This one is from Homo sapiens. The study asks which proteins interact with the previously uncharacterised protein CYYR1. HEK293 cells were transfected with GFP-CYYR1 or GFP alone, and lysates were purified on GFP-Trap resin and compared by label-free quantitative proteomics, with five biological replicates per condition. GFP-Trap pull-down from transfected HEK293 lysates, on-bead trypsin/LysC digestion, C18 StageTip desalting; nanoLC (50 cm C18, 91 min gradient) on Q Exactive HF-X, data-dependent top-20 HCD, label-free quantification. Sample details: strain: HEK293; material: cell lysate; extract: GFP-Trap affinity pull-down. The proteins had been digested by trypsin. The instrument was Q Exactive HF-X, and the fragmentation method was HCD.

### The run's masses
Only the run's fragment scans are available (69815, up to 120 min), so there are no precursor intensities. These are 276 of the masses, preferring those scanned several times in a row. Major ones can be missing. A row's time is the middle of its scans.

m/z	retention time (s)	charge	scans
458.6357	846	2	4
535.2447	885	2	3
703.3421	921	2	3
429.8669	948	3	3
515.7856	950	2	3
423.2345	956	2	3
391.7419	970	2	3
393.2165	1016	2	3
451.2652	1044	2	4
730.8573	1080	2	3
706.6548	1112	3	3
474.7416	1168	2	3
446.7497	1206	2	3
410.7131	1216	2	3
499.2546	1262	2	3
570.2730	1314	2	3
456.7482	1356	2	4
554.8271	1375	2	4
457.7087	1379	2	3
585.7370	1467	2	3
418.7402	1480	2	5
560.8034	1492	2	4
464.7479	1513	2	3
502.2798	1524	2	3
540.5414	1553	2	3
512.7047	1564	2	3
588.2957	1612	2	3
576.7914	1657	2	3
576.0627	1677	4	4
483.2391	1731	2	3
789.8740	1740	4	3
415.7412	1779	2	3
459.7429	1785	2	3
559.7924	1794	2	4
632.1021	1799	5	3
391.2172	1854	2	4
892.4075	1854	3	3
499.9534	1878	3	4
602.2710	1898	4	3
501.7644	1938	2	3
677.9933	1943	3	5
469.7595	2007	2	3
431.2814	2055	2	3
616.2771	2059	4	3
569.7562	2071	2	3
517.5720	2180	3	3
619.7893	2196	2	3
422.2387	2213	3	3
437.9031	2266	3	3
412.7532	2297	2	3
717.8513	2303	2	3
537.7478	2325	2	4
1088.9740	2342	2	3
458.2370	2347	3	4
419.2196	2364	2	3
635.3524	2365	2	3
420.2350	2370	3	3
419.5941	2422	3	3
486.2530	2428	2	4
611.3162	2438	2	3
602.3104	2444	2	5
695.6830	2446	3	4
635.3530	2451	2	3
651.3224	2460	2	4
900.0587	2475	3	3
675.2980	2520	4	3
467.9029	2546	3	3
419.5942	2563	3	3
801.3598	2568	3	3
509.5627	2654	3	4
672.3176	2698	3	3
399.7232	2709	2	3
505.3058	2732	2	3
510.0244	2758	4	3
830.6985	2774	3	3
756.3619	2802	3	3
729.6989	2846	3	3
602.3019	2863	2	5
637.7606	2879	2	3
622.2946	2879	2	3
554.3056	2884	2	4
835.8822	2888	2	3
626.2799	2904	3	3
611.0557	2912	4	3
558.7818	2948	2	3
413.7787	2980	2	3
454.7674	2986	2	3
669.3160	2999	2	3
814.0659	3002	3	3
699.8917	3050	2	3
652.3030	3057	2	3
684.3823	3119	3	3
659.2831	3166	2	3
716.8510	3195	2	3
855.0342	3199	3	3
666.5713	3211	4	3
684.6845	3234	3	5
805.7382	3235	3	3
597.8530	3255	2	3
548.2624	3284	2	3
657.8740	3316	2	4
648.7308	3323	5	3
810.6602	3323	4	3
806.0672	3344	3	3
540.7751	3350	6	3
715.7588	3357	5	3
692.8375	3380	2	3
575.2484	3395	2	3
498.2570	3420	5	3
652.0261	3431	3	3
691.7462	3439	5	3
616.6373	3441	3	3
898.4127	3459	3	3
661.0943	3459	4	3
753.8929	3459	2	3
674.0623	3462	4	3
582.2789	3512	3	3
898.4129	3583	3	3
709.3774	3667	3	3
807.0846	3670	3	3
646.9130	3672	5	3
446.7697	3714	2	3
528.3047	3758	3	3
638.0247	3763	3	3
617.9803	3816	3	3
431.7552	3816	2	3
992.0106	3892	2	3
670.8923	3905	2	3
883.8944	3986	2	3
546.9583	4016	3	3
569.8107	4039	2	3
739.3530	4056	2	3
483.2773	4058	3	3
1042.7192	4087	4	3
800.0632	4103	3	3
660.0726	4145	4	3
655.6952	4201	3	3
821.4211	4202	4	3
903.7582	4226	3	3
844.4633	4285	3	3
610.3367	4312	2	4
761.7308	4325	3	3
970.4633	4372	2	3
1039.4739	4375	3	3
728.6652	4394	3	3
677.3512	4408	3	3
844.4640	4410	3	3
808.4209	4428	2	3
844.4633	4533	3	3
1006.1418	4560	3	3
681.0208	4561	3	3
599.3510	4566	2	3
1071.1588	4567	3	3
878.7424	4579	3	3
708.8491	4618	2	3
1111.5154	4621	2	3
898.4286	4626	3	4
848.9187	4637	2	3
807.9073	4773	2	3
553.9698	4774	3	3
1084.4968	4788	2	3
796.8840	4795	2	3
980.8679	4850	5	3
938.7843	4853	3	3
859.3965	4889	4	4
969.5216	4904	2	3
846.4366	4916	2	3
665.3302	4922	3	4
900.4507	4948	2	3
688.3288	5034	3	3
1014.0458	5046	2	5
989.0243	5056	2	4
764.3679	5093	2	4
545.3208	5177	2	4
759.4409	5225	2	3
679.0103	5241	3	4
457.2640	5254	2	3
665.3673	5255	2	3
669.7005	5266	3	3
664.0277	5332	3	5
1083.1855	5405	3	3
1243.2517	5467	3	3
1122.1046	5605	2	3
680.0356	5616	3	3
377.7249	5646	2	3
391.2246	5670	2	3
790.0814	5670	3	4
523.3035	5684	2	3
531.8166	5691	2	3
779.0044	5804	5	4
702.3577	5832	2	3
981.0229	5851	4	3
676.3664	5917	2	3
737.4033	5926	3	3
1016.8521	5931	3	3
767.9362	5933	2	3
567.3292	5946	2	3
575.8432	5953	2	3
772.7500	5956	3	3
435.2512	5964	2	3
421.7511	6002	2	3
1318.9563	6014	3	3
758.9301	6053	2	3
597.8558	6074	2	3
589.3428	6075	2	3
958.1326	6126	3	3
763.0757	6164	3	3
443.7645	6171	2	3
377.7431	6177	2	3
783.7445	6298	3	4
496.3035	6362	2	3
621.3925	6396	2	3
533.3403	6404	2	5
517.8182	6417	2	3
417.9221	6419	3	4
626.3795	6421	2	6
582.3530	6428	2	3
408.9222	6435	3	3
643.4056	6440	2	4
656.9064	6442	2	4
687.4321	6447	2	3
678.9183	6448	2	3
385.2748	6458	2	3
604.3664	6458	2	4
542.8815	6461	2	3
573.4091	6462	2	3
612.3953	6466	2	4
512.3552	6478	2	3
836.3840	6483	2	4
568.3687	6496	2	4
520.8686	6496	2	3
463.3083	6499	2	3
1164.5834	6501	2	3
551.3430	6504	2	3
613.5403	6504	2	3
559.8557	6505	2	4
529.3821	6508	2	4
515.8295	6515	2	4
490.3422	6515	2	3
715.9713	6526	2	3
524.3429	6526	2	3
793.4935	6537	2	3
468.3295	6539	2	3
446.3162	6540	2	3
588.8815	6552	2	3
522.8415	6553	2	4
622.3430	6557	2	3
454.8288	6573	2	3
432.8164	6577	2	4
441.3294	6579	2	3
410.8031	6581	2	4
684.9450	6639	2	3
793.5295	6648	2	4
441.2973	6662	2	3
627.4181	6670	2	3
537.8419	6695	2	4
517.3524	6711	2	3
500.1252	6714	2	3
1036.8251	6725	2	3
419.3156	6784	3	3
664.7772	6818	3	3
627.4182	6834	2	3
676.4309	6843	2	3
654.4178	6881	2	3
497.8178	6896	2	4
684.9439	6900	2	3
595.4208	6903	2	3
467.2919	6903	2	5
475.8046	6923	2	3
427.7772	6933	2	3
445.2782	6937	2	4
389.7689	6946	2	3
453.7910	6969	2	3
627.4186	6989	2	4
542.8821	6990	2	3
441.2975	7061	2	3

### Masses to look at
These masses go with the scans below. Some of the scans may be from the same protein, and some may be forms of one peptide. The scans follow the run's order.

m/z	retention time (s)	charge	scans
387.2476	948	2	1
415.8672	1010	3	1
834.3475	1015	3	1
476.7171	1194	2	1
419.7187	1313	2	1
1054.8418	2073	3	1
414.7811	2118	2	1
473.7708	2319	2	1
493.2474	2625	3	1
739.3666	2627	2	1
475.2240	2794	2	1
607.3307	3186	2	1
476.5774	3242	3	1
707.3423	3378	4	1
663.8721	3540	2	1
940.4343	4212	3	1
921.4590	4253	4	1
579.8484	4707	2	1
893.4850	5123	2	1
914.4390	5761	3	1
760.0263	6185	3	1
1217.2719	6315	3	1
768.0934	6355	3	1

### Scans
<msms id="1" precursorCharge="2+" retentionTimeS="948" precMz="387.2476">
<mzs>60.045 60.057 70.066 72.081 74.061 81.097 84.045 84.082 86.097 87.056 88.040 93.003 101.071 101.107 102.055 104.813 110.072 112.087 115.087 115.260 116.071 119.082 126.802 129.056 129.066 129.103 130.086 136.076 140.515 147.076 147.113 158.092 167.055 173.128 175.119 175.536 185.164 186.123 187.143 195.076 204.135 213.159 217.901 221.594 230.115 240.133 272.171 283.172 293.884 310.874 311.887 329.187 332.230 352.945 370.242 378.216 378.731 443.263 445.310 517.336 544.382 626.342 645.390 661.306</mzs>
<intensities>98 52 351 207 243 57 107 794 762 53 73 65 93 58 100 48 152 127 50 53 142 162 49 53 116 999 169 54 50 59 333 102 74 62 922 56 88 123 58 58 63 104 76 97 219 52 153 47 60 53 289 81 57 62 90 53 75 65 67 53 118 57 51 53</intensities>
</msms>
Sequences that fit:
- TQVLGKK 0.85
- something else 0.15
From: Phosphorylated adapter RNA export protein (PHAX, Q9H814)
Ion assignments: 72.081 imm. V, 74.061 a1, 84.045 imm. Q-NH3, 84.082 imm. K-NH3, 86.097 imm. L/I, 101.071 imm. Q, 101.107 imm. K, 129.103 y1-H2O, 130.086 y1-NH3, 147.113 y1, 230.115 b2, 329.187 b3, 332.230 y3, 378.731 p-NH3²⁺, 445.310 y4, 544.382 y5

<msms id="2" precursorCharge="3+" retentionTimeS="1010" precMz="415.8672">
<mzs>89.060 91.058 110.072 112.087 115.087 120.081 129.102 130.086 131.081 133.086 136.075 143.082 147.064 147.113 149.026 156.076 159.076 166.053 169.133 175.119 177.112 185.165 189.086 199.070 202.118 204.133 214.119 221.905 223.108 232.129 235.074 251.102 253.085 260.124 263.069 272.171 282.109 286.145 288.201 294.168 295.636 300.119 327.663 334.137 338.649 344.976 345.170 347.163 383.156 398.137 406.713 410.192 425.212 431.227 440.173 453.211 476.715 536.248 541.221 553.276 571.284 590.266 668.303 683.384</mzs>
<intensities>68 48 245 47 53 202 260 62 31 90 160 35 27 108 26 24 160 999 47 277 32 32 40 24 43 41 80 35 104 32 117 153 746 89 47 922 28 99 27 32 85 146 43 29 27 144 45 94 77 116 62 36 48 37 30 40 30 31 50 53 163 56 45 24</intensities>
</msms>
Sequences that fit:
- HRHFDQSYR 0.99
From: Myomesin-2 (MYOM2, P54296)
Ion assignments: 110.072 imm. H, 112.087 imm. R-NH3, 120.081 imm. F, 136.075 imm. Y, 175.119 y1, 294.168 b2, 338.649 b5-NH3²⁺, 347.163 b5²⁺, 410.192 p-NH3³⁺, 425.212 y3, 431.227 b3, 476.715 y7²⁺, 536.248 b8²⁺, 553.276 y4, 668.303 y5

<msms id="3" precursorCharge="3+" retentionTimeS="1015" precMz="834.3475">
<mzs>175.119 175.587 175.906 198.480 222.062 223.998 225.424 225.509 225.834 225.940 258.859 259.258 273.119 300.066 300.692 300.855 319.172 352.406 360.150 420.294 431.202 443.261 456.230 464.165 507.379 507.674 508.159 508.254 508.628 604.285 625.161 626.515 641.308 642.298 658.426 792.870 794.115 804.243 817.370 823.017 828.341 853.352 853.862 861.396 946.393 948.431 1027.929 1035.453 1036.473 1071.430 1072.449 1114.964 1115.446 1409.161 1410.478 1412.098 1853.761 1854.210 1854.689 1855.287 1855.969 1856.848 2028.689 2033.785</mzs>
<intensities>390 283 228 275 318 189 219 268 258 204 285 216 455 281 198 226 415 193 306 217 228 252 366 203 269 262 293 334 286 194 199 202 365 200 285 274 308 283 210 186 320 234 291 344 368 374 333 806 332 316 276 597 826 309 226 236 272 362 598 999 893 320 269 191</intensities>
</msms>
Sequences that fit:
- SGQSSYGQHSSGSSQ[Deamidated]SSGYGQHGSR 0.60
- SGQSSYGQ[Deamidated]HSSGSSQSSGYGQHGSR 0.25
The fragments leave the site open.
From: Filaggrin-2 (FLG2, Q5D862), a common contaminant
Ion assignments for the first candidate: 175.119 y1, 273.119 b3, 319.172 y3, 360.150 b4, 431.202 y8²⁺, 456.230 y4, 641.308 y6, 828.341 p-H2O³⁺, 853.862 y17²⁺, 861.396 y8, 946.393 y19²⁺, 948.431 y9, 1027.929 y20²⁺, 1035.453 y10, 1071.430 y21²⁺, 1114.964 y22²⁺

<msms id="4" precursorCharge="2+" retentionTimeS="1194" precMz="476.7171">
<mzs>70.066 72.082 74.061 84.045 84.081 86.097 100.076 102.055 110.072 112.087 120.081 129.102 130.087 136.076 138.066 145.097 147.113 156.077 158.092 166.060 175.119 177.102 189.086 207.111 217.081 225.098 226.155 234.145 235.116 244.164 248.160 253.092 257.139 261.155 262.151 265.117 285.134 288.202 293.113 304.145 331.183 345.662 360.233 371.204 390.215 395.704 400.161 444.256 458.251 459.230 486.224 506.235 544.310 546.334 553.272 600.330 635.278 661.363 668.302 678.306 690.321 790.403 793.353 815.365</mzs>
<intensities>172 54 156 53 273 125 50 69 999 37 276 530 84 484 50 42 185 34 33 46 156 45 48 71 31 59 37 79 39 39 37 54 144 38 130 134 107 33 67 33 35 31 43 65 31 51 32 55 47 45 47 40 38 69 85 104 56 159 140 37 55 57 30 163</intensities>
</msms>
Relative to scan 2, the neutral mass is about 293.16 Da lighter. Shared peaks include that scan's y1, y4 and y5.
Sequences that fit:
- HFDQSYR 0.95
From: Myomesin-2 (MYOM2, P54296)
Ion assignments: 84.045 imm. Q-NH3, 110.072 imm. H, 112.087 imm. R-NH3, 120.081 imm. F, 136.076 imm. Y, 158.092 y1-NH3, 175.119 y1, 257.139 a2, 285.134 b2, 400.161 b3, 553.272 y4, 668.302 y5, 815.365 y6

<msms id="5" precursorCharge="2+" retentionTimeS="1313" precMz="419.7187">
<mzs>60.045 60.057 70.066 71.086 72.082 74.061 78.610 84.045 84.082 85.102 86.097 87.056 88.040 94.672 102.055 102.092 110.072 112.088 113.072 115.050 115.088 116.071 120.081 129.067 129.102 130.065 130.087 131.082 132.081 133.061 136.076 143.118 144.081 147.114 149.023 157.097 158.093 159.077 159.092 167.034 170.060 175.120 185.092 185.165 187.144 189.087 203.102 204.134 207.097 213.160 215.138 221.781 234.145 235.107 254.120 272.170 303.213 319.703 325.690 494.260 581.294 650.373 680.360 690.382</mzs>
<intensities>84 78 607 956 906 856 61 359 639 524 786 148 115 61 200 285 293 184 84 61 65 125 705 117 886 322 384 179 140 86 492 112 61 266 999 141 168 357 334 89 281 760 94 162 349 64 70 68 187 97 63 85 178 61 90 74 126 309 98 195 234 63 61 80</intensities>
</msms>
Sequences that fit:
- TGVSPYSK 0.99
From: E3 ubiquitin-protein ligase TRIM9 (TRIM9, Q9C026)
Ion assignments: 60.045 imm. S, 70.066 imm. P, 72.082 imm. V, 74.061 a1, 84.082 imm. K-NH3, 129.102 y1-H2O, 130.087 y1-NH3, 131.082 a2, 136.076 imm. Y, 147.114 y1, 159.077 b2, 234.145 y2, 494.260 y4, 581.294 y5, 680.360 y6

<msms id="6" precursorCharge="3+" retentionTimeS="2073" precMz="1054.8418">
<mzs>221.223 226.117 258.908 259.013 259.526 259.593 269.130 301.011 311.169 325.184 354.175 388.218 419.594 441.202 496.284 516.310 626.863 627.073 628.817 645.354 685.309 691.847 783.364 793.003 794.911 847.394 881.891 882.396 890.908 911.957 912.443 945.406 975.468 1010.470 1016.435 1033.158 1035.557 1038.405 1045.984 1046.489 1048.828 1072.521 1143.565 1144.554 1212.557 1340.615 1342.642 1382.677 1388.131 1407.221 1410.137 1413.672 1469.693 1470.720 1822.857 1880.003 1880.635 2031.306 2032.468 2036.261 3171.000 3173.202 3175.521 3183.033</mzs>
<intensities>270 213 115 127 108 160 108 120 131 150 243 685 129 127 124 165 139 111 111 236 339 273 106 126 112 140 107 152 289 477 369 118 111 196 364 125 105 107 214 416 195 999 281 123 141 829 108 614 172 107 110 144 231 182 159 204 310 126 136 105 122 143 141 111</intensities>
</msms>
Sequences that fit:
- [Acetyl]-MEEGGRDKAPVQPQQSPAAAPGGTDEKPSGK 0.90
From: 26S proteasome non-ATPase regulatory subunit 2 (PSMD2, Q13200)
Ion assignments: 226.117 QP internal, 311.169 PAAA internal, 325.184 PVQ internal, 354.175 QPQ internal, 388.218 y4, 441.202 PQQS internal, 516.310 y5, 645.354 y6, 691.847 y15²⁺, 783.364 b14²⁺, 847.394 b15²⁺, 881.891 b16-H2O²⁺, 882.396 b16-NH3²⁺, 890.908 b16²⁺, 911.957 y19²⁺, 945.406 b8, 975.468 y10, 1010.470 b19²⁺, 1016.435 b9, 1045.984 b20²⁺, 1046.489 b20²⁺ iso1, 1048.828 p-H2O³⁺, 1072.521 y11, 1143.565 y12, 1212.557 b11, 1340.615 b12, 1382.677 y15, 1388.131 b27²⁺, 1469.693 y16, 1822.857 y19

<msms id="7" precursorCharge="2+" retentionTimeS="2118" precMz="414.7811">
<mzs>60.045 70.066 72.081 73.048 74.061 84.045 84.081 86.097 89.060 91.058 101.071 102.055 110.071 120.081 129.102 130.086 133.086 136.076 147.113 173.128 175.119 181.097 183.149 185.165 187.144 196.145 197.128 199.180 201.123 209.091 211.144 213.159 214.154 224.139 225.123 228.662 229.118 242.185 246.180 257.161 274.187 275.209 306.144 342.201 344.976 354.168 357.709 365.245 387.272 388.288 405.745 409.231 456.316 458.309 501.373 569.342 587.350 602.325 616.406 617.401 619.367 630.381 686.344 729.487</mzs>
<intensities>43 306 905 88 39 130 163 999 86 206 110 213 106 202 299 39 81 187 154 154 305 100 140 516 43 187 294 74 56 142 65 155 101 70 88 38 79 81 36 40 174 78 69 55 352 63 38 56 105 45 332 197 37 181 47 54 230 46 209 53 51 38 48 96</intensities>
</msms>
Sequences that fit:
- VLDILKK 0.99
From: Ataxin-10 (ATXN10, Q9UBB4)
Ion assignments: 72.081 imm. V, 84.081 imm. K-NH3, 86.097 imm. L/I, 129.102 y1-H2O, 130.086 y1-NH3, 147.113 y1, 185.165 a2, 213.159 b2, 275.209 y2, 342.201 LDI internal, 365.245 y6²⁺, 388.288 y3, 501.373 y4, 616.406 y5, 729.487 y6

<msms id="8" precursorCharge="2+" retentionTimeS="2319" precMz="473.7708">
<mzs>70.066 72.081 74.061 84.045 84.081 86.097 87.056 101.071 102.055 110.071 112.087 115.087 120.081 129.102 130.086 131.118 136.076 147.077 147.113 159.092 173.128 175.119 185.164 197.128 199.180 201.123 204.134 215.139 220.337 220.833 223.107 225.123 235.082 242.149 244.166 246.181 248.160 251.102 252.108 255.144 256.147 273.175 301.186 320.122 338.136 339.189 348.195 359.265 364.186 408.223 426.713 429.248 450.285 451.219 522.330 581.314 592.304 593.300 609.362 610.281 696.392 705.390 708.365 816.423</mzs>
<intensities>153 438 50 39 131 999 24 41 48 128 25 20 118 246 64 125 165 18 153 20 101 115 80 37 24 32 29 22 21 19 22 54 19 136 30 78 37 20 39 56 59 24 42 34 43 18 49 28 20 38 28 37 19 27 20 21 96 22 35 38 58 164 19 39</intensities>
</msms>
Sequences that fit:
- LQIYGAGPK 0.99
From: Lysine-specific demethylase 5C (KDM5C, P41229)
Ion assignments: 70.066 imm. P, 84.045 imm. Q-NH3, 84.081 imm. K-NH3, 86.097 imm. L/I, 101.071 imm. Q, 129.102 y1-H2O, 130.086 y1-NH3, 136.076 imm. Y, 147.113 y1, 225.123 b2-NH3, 242.149 b2, 244.166 y2, 301.186 y3, 429.248 y5, 592.304 y6, 705.390 y7, 816.423 y8-NH3
Apparently also in the isolation window: VGTHGGTLSSYIVK (3+), giving 246.181 y2, 359.265 y3, 522.330 y4, 609.362 y5, 696.392 y6

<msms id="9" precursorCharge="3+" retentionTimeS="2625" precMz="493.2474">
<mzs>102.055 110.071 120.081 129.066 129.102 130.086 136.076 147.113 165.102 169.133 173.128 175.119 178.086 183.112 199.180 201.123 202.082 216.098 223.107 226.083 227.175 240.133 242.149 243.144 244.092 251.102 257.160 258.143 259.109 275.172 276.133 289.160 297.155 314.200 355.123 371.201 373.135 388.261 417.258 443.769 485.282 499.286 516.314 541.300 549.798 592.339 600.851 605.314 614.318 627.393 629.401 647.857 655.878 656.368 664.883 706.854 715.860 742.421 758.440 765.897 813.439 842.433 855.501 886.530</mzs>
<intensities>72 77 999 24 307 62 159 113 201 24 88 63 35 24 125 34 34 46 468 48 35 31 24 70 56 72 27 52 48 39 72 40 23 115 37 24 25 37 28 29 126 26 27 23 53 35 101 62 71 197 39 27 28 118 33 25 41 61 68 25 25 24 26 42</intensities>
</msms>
Sequences that fit:
- SYENELDPLKNR 0.99
From: DNA repair protein RAD50 (RAD50, Q92878)
Ion assignments: 102.055 imm. E, 136.076 imm. Y, 175.119 y1, 223.107 a2, 251.102 b2, 257.160 y4-NH3²⁺, 289.160 y2, 314.200 y5²⁺, 355.123 ENE-H2O internal, 373.135 ENE internal, 417.258 y3, 549.798 y9²⁺, 605.314 y10-H2O²⁺, 614.318 y10²⁺, 627.393 y5, 742.421 y6, 855.501 y7
Apparently also in the isolation window: FQNSLKELQLQK (3+), giving 147.113 y1, 275.172 y2, 276.133 b2, 516.314 y4, 629.401 y5, 758.440 y6, 886.530 y7

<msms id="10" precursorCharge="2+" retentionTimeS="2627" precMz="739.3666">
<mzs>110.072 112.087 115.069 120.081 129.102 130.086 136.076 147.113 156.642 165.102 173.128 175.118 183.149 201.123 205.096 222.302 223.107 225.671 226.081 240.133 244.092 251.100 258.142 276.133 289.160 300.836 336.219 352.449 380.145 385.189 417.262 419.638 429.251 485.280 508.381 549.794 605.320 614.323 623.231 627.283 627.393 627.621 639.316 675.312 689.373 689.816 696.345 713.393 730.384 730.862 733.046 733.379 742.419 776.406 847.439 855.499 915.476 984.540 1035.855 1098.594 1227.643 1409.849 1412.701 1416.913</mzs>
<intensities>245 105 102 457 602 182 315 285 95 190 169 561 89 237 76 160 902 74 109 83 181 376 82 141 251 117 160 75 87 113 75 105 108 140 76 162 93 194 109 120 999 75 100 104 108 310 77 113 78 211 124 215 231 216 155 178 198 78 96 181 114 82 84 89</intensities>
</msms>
Same neutral mass as scan 9, at another charge and at about the same time. Recurring here: scan 9's y1, y2, y3, y5, y6, y7, y9²⁺ and y10²⁺.
Sequences that fit:
- SYENELDPLKNR 0.99
From: DNA repair protein RAD50 (RAD50, Q92878)
Ion assignments: 112.087 imm. R-NH3, 136.076 imm. Y, 175.118 y1, 223.107 a2, 226.081 EN-H2O internal, 244.092 EN internal, 251.100 b2, 289.160 y2, 380.145 b3, 417.262 y3, 549.794 y9²⁺, 605.320 y10-H2O²⁺, 614.323 y10²⁺, 623.231 b5, 627.393 y5, 730.862 p-NH3²⁺, 742.419 y6, 855.499 y7, 984.540 y8, 1098.594 y9, 1227.643 y10

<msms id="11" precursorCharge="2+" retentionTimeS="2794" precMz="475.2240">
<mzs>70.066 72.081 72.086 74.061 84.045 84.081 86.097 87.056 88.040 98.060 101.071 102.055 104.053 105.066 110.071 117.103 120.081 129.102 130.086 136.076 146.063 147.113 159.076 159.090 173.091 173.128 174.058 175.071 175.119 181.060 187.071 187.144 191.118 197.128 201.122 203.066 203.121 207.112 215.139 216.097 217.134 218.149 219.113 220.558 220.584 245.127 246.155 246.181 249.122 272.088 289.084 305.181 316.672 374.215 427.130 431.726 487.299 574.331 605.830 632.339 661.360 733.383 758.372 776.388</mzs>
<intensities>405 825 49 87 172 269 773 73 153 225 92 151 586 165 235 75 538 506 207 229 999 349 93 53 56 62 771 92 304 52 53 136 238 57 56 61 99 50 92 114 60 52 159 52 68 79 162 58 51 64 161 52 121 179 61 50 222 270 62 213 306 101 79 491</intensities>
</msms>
Sequences that fit:
- [Acetyl]-MDVTSQAR 0.99
From: G-protein coupled estrogen receptor 1 (GPER1, Q99527)
Ion assignments: 72.081 imm. V, 74.061 imm. T, 84.045 imm. Q-NH3, 88.040 imm. D, 101.071 imm. Q, 104.053 imm. M, 146.063 a1, 174.058 b1, 175.119 y1, 246.155 y2, 289.084 b2, 374.215 y3, 661.360 y6, 758.372 y7-H2O, 776.388 y7

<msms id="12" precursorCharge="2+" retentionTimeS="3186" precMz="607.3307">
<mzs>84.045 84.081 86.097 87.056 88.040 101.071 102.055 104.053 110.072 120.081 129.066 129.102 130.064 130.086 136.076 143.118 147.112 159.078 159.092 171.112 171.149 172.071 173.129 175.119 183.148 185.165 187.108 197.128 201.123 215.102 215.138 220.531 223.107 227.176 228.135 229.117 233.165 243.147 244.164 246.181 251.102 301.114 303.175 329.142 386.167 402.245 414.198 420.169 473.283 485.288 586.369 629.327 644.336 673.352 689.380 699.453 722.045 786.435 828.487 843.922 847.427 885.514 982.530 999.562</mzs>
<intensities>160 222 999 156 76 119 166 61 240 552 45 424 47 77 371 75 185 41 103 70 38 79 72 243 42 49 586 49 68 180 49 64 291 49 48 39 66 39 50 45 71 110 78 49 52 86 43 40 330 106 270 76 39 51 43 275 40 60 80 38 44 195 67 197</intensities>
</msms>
Sequences that fit:
- DVNGELIAVQR 0.99
From: DNA repair protein RAD50 (RAD50, Q92878)
Ion assignments: 84.045 imm. E-H2O, 86.097 imm. L/I, 87.056 imm. N, 88.040 a1, 101.071 imm. Q, 102.055 imm. E, 143.118 AV-CO internal, 171.112 AV internal, 172.071 NG internal, 175.119 y1, 187.108 a2, 215.102 b2, 227.176 LI internal, 228.135 VQ internal, 301.114 NGE internal, 303.175 y2, 329.142 b3, 386.167 b4, 402.245 y3, 414.198 NGEL internal, 473.283 y4, 586.369 y5, 699.453 y6, 828.487 y7, 885.514 y8, 982.530 y9-NH3, 999.562 y9

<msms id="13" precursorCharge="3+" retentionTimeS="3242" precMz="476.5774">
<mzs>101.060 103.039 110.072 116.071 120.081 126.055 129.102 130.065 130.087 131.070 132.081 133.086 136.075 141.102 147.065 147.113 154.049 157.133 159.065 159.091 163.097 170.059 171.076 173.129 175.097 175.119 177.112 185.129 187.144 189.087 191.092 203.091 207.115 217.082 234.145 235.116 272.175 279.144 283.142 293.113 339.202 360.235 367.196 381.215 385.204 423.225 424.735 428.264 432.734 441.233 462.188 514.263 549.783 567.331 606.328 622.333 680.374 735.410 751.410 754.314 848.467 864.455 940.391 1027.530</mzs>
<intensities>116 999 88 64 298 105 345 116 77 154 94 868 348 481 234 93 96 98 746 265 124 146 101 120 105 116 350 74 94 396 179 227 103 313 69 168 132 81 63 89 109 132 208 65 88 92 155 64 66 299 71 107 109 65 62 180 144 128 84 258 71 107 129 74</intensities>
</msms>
Sequences that fit:
- SELAYEIFDKGR 0.99
From: Myomesin-2 (MYOM2, P54296)
Ion assignments: 120.081 imm. F, 136.075 imm. Y, 175.119 y1, 189.087 a2, 217.082 b2, 360.235 y3, 432.734 y7²⁺, 514.263 y8²⁺, 549.783 y9²⁺, 606.328 y10²⁺, 622.333 y5, 735.410 y6, 864.455 y7
Apparently also in the isolation window: LWGDRYFDPANGKFSK (4+), giving 147.113 y1, 234.145 y2, 381.215 y3, 680.374 y6, 751.410 y7, 848.467 y8

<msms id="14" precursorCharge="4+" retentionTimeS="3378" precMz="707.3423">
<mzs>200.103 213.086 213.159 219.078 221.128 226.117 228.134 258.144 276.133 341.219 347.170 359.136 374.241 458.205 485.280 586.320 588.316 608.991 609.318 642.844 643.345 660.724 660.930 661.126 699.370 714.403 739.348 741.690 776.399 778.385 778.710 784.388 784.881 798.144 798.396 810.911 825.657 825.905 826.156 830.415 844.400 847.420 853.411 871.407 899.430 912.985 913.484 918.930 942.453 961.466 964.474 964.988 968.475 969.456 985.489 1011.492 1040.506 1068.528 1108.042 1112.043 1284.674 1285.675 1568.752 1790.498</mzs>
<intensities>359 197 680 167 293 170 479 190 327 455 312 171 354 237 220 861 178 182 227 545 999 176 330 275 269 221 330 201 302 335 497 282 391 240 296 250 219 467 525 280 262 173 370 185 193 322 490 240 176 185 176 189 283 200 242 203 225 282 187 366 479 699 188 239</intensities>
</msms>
Sequences that fit:
- SAMSVQSSLVMHPIYAYGSEEQRQK 0.90
From: Glutaryl-CoA dehydrogenase, mitochondrial (GCDH, Q92947)
Ion assignments: 258.144 y2-NH3, 359.136 b4-H2O, 458.205 b5-H2O, 741.690 y19³⁺, 784.388 y20³⁺, 784.881 y13²⁺, 844.400 y14-H2O²⁺, 853.411 y14²⁺, 918.930 y15²⁺, 961.466 y8, 968.475 y16²⁺, 1068.528 y18²⁺, 1112.043 y19²⁺, 1568.752 y13

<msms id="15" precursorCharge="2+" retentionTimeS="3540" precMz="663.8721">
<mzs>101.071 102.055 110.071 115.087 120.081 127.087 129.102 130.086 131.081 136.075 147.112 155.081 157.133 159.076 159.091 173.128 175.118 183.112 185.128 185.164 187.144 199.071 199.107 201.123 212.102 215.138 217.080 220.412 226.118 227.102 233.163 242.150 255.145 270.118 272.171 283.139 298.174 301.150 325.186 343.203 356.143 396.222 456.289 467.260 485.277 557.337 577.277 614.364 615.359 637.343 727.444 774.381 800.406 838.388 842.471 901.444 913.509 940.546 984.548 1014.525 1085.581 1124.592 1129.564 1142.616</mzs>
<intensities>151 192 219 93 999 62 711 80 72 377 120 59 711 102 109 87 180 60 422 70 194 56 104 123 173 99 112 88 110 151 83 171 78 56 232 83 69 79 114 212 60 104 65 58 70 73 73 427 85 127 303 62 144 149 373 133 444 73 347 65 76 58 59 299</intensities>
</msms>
Sequences that fit:
- ALGTAADLGTLAPR 0.99
From: Leukocyte receptor cluster member 9 (LENG9, Q96B70)
Ion assignments: 131.081 GT-CO internal, 157.133 a2, 159.076 GT internal, 175.118 y1, 185.128 b2, 187.144 TL-CO internal, 215.138 TL internal, 242.150 b3, 255.145 y2-NH3, 272.171 y2, 301.150 GTAA internal, 325.186 b4-H2O, 396.222 b5-H2O, 456.289 y4, 467.260 b6-H2O, 485.277 b6, 557.337 y5, 614.364 y6, 727.444 y7, 842.471 y8, 913.509 y9, 1085.581 y11, 1124.592 y12-H2O, 1142.616 y12
Apparently also in the isolation window: KPGM[Oxidation]FFNPEESELDLTYGNRYK (4+), giving 147.112 y1, 577.277 b5, 637.343 y5, 800.406 y6, 838.388 b7, 1129.564 y9

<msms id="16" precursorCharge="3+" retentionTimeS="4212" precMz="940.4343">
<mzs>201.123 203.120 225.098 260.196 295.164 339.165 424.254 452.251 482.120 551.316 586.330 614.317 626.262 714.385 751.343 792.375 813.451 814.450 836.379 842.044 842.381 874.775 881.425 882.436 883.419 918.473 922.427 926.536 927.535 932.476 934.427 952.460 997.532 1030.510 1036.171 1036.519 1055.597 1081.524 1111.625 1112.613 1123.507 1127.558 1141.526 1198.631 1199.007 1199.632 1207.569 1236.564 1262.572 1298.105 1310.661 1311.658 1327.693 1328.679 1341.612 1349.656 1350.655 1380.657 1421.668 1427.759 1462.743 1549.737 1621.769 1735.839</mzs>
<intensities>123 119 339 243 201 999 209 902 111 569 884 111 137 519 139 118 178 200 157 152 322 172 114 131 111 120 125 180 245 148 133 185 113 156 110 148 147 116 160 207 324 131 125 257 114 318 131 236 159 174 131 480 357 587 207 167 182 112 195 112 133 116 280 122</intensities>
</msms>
Sequences that fit: not identified

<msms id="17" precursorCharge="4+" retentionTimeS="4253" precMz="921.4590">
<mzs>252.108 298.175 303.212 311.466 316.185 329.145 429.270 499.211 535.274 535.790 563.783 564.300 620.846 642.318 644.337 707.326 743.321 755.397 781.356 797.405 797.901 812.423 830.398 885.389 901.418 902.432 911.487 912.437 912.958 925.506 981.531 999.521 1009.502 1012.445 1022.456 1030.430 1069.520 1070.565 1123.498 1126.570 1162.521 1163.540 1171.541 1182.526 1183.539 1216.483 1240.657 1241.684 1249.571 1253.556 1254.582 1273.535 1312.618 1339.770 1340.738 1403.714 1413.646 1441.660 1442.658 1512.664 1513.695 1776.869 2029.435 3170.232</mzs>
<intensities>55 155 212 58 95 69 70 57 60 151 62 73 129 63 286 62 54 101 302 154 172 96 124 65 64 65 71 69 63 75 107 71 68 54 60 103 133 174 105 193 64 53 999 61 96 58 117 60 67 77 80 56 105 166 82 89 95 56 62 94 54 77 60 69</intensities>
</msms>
Sequences that fit:
- TTLLGGKEAQALGVPGGSAETTEAEWGPAAWPEDKR as its M+2 isotope 0.90
From: Leukocyte receptor cluster member 9 (LENG9, Q96B70)
Ion assignments: 298.175 b3-H2O, 303.212 y2, 316.185 b3, 329.145 EAQ internal, 429.270 b4, 499.211 PGGSAE internal, 535.274 y9²⁺, 535.790 b11²⁺, 563.783 y10²⁺, 620.846 b13²⁺, 644.337 y5, 781.356 y22³⁺, 981.531 b10-H2O, 1022.456 y18²⁺, 1070.565 b11, 1126.570 y10, 1162.521 y22-H2O²⁺, 1171.541 y22²⁺, 1249.571 y24²⁺, 1312.618 y11, 1339.770 b14, 1441.660 y12, 1442.658 y12 iso1

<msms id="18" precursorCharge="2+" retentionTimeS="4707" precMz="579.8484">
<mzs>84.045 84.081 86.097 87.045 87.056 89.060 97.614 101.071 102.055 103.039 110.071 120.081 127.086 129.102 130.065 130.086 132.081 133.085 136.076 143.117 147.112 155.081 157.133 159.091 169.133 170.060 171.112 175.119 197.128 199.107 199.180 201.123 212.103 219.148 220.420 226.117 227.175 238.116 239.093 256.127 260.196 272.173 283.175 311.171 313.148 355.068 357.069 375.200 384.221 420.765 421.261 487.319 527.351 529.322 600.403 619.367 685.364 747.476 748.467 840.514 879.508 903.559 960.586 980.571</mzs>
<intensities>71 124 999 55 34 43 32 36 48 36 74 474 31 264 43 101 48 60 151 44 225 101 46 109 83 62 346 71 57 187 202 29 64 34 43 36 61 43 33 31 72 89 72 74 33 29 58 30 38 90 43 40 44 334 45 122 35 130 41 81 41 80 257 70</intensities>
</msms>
Sequences that fit:
- TPGGVFLNLLK 0.99
From: Phosphorylated adapter RNA export protein (PHAX, Q9H814)
Ion assignments: 84.081 imm. K-NH3, 86.097 imm. L/I, 87.056 imm. N, 120.081 imm. F, 127.086 PG-CO internal, 129.102 y1-H2O, 130.086 y1-NH3, 147.112 y1, 155.081 PG internal, 171.112 a2, 199.107 b2, 199.180 LL-CO internal, 212.103 PGG internal, 227.175 LL internal, 238.116 b3-H2O, 256.127 b3, 260.196 y2, 311.171 PGGV internal, 313.148 b4, 375.200 FLN internal, 487.319 y4, 529.322 y10²⁺, 600.403 y5, 747.476 y6, 903.559 y8, 960.586 y9

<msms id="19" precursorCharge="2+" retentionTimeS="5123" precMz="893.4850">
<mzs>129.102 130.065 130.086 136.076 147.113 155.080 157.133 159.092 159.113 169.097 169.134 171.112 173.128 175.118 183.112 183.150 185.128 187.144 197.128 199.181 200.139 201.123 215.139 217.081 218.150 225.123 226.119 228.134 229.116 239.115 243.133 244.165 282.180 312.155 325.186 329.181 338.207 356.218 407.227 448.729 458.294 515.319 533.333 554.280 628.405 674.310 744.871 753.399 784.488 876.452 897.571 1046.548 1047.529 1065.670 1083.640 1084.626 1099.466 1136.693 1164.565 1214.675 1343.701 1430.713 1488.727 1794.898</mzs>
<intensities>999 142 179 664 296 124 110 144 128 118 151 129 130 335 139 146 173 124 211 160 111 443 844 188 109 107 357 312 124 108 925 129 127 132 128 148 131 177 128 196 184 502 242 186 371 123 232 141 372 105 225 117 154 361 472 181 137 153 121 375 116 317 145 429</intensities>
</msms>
Sequences that fit:
- EIISEMGELGVLGPTIK 0.99
From: Glutaryl-CoA dehydrogenase, mitochondrial (GCDH, Q92947)
Ion assignments: 129.102 y1-H2O, 130.086 y1-NH3, 147.113 y1, 215.139 a2, 225.123 b2-H2O, 243.133 b2, 338.207 b3-H2O, 356.218 b3, 458.294 y4, 515.319 y5, 554.280 b5-H2O, 628.405 y6, 784.488 y8, 897.571 y9, 1083.640 y11, 1214.675 y12, 1343.701 y13

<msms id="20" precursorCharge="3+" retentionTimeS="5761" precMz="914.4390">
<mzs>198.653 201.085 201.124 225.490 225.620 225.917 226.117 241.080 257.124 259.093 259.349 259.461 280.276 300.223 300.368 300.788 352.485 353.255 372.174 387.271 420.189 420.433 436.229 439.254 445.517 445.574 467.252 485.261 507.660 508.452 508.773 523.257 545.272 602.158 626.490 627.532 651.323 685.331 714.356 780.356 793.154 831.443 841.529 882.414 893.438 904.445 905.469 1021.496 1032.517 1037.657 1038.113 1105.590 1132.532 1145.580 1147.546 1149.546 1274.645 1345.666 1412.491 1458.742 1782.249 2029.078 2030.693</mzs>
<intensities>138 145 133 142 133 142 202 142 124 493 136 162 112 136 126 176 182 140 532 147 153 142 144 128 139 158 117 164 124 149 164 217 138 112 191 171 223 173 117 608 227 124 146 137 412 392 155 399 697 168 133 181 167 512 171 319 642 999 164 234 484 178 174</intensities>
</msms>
Sequences that fit:
- APQTFKMDDLLAEMQQIEQSNFR as its M+1 isotope 0.90
From: Peroxisomal targeting signal 1 receptor (PEX5, P50542)
Ion assignments: 436.229 y3, 523.257 y4, 545.272 b5, 651.323 y5, 780.356 y6, 893.438 y7, 1021.496 y8, 1132.532 y9-NH3, 1147.546 b10, 1149.546 y9

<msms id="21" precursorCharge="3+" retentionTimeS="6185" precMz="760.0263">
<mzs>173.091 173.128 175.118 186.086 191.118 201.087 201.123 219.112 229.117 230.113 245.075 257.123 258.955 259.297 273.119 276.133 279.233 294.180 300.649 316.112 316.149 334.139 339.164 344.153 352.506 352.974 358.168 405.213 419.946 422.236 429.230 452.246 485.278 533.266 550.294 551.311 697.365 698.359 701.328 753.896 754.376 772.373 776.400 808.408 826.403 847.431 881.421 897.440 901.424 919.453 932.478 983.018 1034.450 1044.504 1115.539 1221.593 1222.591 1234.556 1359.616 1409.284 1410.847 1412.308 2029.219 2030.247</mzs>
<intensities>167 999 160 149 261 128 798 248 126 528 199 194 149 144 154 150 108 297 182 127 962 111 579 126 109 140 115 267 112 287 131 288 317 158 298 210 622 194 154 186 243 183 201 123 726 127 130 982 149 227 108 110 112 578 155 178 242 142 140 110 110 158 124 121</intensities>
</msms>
Sequences that fit:
- SLDLSGQAFDEAFAEFQQFK 0.99
From: Myomesin-2 (MYOM2, P54296)
Ion assignments: 173.091 EA-CO internal, 173.128 a2, 186.086 GQ internal, 191.118 AF-CO internal, 201.087 EA internal, 201.123 b2, 219.112 AF internal, 229.117 LD internal, 245.075 DE internal, 257.123 QQ internal, 273.119 SGQ internal, 276.133 FQ internal, 294.180 y2, 316.112 DEA internal, 316.149 b3, 334.139 AFD internal, 344.153 SGQA internal, 405.213 y3-NH3, 422.236 y3, 429.230 b4, 533.266 y4-NH3, 550.294 y4, 697.365 y5, 701.328 b7, 754.376 b8-H2O, 772.373 b8, 808.408 y6-H2O, 826.403 y6, 897.440 y7, 901.424 b9-H2O, 919.453 b9, 1044.504 y8, 1115.539 y9, 1234.556 b12, 1359.616 y11

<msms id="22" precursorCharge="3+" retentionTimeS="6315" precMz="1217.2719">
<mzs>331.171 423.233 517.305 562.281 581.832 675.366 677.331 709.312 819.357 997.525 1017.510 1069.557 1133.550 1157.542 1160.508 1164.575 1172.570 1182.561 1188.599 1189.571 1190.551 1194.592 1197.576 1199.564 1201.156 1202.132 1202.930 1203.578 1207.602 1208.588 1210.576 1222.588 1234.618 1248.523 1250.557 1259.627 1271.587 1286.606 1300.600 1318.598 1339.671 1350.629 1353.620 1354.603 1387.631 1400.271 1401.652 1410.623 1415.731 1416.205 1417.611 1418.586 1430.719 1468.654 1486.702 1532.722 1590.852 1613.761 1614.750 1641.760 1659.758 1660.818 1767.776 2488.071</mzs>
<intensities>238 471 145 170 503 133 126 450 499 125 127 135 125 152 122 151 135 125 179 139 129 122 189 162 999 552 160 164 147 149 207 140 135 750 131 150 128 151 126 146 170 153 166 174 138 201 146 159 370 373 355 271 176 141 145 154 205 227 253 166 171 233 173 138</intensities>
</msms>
Sequences that fit:
- SSRPEFDWQDPLVLEEQLTTDEILIRDTFR as its M+1 isotope 0.60
- something else 0.40
From: Glutaryl-CoA dehydrogenase, mitochondrial (GCDH, Q92947), if the peptide is right
Ion assignments: 331.171 b3, 423.233 y3, 517.305 y8²⁺, 581.832 y9²⁺, 677.331 y5-NH3, 819.357 b7, 1201.156 y20²⁺, 1248.523 b10, 1415.731 y23²⁺

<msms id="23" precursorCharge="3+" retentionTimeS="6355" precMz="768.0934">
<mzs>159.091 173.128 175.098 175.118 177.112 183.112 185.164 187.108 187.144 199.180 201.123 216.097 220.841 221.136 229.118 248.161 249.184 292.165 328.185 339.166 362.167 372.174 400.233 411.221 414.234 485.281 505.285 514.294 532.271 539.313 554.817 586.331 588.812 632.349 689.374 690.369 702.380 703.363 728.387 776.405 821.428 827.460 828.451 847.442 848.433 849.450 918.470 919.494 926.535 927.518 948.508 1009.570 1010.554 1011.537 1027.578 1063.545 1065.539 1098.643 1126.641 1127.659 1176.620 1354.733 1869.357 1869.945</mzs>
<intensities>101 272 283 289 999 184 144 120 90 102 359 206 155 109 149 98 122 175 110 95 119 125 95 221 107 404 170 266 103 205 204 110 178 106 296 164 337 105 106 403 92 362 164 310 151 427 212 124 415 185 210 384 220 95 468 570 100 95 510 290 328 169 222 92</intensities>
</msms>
Sequences that fit:
- [Acetyl]-TDLLRSVVTVIDVFYKYTK 0.99
From: Filaggrin-2 (FLG2, Q5D862), a common contaminant
Ion assignments: 173.128 VT-CO internal, 183.112 VT-H2O internal, 187.108 SV internal, 201.123 VT internal, 229.118 DL internal, 248.161 y2, 292.165 YK internal, 328.185 VID internal, 362.167 DVF internal, 372.174 b3, 411.221 y3, 414.234 b7²⁺, 505.285 b9-H2O²⁺, 514.294 b9²⁺, 532.271 y8²⁺, 539.313 y4, 554.817 b10-H2O²⁺, 588.812 y9²⁺, 702.380 y5, 728.387 b6, 827.460 b7, 849.450 y6, 926.535 b8, 948.508 y7, 1009.570 b9-H2O, 1010.554 b9-NH3, 1027.578 b9, 1063.545 y8, 1098.643 a10, 1126.641 b10, 1176.620 y9, 1354.733 b12

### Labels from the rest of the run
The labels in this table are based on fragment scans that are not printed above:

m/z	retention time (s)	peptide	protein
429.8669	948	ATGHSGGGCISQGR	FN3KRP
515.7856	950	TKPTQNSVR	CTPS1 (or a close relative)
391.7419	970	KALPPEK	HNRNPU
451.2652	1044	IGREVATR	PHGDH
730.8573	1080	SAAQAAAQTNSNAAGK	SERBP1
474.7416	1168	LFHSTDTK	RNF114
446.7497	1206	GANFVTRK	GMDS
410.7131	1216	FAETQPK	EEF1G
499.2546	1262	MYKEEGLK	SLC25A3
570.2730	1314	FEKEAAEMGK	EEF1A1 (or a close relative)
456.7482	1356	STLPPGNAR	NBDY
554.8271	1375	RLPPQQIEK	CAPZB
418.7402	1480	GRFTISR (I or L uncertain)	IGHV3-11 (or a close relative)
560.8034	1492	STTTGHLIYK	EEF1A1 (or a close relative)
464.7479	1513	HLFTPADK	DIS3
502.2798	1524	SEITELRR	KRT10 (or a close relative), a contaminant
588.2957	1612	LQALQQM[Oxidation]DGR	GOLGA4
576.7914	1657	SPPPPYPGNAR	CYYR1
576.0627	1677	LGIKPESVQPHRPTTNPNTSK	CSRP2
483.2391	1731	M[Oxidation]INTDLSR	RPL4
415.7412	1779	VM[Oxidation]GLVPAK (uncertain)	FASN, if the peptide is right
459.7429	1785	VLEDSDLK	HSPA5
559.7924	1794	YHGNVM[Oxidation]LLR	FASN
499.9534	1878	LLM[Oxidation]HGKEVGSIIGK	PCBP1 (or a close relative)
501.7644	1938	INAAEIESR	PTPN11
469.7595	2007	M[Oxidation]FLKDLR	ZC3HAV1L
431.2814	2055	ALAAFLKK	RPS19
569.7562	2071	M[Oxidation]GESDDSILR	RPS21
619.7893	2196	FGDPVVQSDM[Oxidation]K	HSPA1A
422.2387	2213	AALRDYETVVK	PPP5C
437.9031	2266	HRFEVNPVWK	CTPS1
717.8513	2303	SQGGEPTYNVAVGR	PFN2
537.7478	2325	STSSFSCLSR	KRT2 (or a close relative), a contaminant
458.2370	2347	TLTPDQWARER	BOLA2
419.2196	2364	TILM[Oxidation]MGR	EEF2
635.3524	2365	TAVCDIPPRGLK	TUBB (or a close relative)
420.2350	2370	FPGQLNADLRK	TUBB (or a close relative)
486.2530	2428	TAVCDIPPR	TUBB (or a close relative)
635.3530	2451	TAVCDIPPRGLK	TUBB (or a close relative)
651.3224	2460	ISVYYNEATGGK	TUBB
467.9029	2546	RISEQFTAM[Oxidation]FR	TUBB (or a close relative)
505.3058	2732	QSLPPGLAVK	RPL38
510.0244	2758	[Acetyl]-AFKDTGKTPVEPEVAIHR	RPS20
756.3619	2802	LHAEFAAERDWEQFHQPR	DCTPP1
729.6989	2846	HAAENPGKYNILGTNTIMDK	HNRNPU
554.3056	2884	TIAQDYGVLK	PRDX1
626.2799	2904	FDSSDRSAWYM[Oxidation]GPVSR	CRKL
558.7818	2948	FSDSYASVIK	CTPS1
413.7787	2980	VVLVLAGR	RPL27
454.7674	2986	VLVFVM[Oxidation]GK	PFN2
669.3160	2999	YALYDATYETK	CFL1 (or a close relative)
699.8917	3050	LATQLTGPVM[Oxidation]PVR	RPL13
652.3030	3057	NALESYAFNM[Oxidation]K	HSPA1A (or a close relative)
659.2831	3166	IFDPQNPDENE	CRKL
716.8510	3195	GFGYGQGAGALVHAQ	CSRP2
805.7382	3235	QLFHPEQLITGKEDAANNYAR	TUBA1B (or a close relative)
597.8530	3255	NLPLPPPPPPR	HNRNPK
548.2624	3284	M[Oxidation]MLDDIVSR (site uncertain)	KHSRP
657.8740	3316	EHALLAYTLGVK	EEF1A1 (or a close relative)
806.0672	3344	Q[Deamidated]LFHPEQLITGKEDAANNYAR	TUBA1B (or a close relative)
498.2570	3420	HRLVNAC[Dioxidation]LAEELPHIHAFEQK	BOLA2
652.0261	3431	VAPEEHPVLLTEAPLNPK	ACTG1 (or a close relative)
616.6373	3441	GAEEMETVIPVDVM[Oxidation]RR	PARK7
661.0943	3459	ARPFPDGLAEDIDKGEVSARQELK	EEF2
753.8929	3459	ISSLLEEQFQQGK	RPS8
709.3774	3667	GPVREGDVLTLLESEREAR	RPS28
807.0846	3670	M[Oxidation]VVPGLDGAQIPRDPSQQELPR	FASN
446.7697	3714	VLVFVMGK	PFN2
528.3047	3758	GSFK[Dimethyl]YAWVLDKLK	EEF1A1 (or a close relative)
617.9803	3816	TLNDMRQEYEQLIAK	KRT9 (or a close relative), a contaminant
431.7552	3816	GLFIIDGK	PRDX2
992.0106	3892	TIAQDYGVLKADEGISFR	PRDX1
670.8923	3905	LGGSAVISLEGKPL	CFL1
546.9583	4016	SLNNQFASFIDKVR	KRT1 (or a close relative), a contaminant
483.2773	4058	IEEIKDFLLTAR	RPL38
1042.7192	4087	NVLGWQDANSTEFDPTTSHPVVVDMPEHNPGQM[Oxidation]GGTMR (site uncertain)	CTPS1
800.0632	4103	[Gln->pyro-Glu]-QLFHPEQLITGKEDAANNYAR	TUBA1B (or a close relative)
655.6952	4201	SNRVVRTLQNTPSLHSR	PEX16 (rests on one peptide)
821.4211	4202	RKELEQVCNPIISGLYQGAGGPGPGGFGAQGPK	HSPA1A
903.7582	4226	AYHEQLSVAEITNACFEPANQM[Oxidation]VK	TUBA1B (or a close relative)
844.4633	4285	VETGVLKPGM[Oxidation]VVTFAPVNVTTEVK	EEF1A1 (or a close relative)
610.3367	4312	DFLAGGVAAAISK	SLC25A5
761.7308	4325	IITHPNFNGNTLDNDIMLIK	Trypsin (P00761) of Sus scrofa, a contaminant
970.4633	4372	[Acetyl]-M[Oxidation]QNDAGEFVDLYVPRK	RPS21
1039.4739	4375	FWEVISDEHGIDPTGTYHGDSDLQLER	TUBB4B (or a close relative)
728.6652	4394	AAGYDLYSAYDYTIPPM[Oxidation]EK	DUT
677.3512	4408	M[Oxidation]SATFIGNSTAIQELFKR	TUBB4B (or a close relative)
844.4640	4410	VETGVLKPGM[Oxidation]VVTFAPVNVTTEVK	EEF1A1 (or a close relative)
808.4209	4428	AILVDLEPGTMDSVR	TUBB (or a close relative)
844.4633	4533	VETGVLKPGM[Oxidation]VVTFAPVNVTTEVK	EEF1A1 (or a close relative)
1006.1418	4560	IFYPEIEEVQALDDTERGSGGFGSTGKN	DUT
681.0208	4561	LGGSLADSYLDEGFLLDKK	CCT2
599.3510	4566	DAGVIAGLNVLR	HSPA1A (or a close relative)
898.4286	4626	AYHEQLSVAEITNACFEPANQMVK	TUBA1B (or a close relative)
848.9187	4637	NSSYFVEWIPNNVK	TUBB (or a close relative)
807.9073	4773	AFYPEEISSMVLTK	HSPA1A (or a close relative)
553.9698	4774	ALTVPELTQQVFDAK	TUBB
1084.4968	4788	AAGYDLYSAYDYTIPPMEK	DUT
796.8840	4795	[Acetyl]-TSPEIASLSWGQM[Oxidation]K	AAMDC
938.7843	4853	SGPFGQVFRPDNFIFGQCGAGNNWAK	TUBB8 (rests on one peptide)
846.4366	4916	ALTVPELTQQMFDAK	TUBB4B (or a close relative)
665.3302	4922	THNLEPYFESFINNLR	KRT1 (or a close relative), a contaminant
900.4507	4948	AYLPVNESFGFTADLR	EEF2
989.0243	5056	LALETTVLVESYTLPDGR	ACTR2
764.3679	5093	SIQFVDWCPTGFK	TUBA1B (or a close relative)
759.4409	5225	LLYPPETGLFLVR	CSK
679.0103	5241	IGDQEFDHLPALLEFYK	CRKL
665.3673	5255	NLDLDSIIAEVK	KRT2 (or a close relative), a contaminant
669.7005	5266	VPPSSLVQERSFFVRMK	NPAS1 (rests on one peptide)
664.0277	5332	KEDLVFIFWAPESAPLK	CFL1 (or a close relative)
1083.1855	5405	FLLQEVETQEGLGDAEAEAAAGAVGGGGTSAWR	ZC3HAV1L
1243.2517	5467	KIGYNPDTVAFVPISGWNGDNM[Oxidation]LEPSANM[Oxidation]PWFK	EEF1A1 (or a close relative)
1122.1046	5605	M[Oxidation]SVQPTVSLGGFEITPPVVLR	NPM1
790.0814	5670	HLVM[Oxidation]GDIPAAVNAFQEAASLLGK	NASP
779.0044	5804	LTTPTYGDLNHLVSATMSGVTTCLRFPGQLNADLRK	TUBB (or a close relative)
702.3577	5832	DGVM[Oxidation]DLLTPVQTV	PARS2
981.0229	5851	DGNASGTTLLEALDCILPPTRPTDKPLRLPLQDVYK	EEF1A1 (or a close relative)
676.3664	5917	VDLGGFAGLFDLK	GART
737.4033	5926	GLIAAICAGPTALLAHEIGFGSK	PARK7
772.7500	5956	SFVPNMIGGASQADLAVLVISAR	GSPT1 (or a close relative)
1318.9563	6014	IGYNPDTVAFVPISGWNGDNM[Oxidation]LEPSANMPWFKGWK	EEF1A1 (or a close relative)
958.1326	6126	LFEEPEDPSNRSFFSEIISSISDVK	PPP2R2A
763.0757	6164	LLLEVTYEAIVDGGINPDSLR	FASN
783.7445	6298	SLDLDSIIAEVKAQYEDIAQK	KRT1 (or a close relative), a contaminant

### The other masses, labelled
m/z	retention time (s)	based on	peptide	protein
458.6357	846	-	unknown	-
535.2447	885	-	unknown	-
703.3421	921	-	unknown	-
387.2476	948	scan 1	TQVLGKK	PHAX
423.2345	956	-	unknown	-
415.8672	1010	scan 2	HRHFDQSYR	MYOM2
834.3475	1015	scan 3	SGQSSYGQHSSGSSQ[Deamidated]SSGYGQHGSR (site uncertain)	FLG2, a contaminant
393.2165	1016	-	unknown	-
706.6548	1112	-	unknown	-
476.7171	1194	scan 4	HFDQSYR	MYOM2
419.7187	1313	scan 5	TGVSPYSK	TRIM9
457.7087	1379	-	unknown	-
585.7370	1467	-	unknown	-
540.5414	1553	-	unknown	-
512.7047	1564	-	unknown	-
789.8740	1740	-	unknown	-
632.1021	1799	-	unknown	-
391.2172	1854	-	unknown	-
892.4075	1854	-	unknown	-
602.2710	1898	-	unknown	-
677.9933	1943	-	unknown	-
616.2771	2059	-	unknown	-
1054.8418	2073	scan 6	[Acetyl]-MEEGGRDKAPVQPQQSPAAAPGGTDEKPSGK	PSMD2
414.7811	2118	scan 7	VLDILKK	ATXN10
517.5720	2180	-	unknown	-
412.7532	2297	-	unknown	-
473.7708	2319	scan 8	LQIYGAGPK	KDM5C
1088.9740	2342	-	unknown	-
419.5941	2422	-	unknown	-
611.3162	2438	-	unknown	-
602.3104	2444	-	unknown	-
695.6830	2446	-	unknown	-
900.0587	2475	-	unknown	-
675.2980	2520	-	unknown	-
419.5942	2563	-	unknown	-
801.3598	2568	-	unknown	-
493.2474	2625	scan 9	SYENELDPLKNR	RAD50
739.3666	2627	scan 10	SYENELDPLKNR	RAD50
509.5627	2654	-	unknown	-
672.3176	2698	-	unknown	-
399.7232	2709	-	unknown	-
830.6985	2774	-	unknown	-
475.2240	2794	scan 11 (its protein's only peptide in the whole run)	[Acetyl]-MDVTSQAR	GPER1 (rests on one peptide)
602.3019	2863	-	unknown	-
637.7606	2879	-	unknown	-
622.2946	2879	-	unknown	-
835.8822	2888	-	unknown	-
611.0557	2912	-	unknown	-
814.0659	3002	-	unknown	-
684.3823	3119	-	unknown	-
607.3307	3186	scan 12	DVNGELIAVQR	RAD50
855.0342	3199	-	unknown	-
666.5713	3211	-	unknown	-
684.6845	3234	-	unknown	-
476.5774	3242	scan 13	SELAYEIFDKGR	MYOM2
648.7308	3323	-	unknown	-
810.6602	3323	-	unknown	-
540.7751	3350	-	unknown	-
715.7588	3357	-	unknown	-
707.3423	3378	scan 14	SAMSVQSSLVMHPIYAYGSEEQRQK	GCDH
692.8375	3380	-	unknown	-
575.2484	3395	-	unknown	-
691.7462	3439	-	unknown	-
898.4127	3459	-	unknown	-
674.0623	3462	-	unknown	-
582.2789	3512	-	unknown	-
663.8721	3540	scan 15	ALGTAADLGTLAPR	LENG9
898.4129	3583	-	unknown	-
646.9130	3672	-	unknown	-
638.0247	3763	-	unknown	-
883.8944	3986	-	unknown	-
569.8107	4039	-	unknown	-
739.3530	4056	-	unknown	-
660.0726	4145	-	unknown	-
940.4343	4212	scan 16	unknown	-
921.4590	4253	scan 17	TTLLGGKEAQALGVPGGSAETTEAEWGPAAWPEDKR as its M+2 isotope	LENG9
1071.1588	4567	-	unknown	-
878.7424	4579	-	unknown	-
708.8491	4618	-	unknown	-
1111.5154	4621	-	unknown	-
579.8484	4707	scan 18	TPGGVFLNLLK	PHAX
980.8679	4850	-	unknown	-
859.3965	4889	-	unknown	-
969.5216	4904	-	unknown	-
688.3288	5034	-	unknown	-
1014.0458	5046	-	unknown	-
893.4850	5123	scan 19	EIISEMGELGVLGPTIK	GCDH
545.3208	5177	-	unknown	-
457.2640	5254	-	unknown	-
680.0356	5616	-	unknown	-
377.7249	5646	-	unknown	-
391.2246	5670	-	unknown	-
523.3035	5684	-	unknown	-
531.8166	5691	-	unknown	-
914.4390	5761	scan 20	APQTFKMDDLLAEMQQIEQSNFR as its M+1 isotope	PEX5
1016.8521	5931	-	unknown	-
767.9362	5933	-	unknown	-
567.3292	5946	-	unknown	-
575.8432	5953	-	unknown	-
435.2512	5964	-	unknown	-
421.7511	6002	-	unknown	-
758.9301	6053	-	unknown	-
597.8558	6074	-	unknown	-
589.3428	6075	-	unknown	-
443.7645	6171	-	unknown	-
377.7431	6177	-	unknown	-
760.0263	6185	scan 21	SLDLSGQAFDEAFAEFQQFK	MYOM2
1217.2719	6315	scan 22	SSRPEFDWQDPLVLEEQLTTDEILIRDTFR as its M+1 isotope (uncertain)	GCDH, if the peptide is right
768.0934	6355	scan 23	[Acetyl]-TDLLRSVVTVIDVFYKYTK	FLG2, a contaminant
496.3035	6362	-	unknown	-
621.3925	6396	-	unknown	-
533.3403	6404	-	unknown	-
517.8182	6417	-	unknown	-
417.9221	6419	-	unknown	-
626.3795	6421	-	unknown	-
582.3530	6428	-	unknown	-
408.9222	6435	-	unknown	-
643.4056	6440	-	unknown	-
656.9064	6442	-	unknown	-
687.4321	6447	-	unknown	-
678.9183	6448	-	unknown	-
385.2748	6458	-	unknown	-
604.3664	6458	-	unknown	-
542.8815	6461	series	probably a PEG-type polymer or detergent, one of a series with steps of C2H4O	-
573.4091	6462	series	probably a PEG-type polymer or detergent, one of a series with steps of C2H4O	-
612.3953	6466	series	probably a PEG-type polymer or detergent, one of a series with steps of C2H4O	-
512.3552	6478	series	probably a PEG-type polymer or detergent, one of a series with steps of C2H4O	-
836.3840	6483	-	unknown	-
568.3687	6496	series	probably a PEG-type polymer or detergent, one of a series with steps of C2H4O	-
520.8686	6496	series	probably a PEG-type polymer or detergent, one of a series with steps of C2H4O	-
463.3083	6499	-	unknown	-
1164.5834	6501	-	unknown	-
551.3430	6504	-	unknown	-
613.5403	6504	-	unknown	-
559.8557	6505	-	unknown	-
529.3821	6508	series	probably a PEG-type polymer or detergent, one of a series with steps of C2H4O	-
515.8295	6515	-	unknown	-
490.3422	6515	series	probably a PEG-type polymer or detergent, one of a series with steps of C2H4O	-
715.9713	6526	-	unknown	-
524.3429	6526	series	probably a PEG-type polymer or detergent, one of a series with steps of C2H4O	-
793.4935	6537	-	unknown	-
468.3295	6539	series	probably a PEG-type polymer or detergent, one of a series with steps of C2H4O	-
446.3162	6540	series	probably a PEG-type polymer or detergent, one of a series with steps of C2H4O	-
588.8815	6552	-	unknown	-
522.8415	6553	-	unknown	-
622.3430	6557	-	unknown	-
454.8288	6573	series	probably a PEG-type polymer or detergent, one of a series with steps of C2H4O	-
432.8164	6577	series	probably a PEG-type polymer or detergent, one of a series with steps of C2H4O	-
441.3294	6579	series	probably a PEG-type polymer or detergent, one of a series with steps of C2H4O	-
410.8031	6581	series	probably a PEG-type polymer or detergent, one of a series with steps of C2H4O	-
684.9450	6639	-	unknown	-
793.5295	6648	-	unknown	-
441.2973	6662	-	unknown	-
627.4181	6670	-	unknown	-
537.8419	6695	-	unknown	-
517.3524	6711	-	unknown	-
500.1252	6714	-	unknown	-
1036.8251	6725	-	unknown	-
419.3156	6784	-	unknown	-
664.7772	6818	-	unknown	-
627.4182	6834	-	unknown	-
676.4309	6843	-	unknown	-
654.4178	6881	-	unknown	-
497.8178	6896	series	probably a PEG-type polymer or detergent, one of a series with steps of C2H4O	-
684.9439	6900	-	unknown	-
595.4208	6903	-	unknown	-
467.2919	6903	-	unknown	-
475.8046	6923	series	probably a PEG-type polymer or detergent, one of a series with steps of C2H4O	-
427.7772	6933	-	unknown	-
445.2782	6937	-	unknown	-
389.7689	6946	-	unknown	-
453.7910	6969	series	probably a PEG-type polymer or detergent, one of a series with steps of C2H4O	-
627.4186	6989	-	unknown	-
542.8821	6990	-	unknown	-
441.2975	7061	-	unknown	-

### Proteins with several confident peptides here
- Scans 1 and 18: 2 peptides of Phosphorylated adapter RNA export protein (PHAX, Q9H814). These scans cover residues 284-294 and 327-333 of its 394 residues.
- Scans 2, 4, 13 and 21: 4 peptides of Myomesin-2 (MYOM2, P54296). These scans cover residues 13-21, 1020-1031 and 1315-1334 of its 1465 residues.
- Scans 3 and 23: 2 peptides of Filaggrin-2 (FLG2, Q5D862), a common contaminant. These scans cover residues 2-20 and 613-637 of its 2391 residues.
- Scans 9, 10 and 12: 2 peptides of DNA repair protein RAD50 (RAD50, Q92878). These scans cover residues 88-98 and 243-254 of its 1312 residues.
- Scans 14 and 19: 2 peptides of Glutaryl-CoA dehydrogenase, mitochondrial (GCDH, Q92947). These scans cover residues 95-111 and 139-163 of its 438 residues. Scan 22 may belong here too.
- Scans 15 and 17: 2 peptides of Leukocyte receptor cluster member 9 (LENG9, Q96B70). These scans cover residues 240-253 and 272-307 of its 501 residues.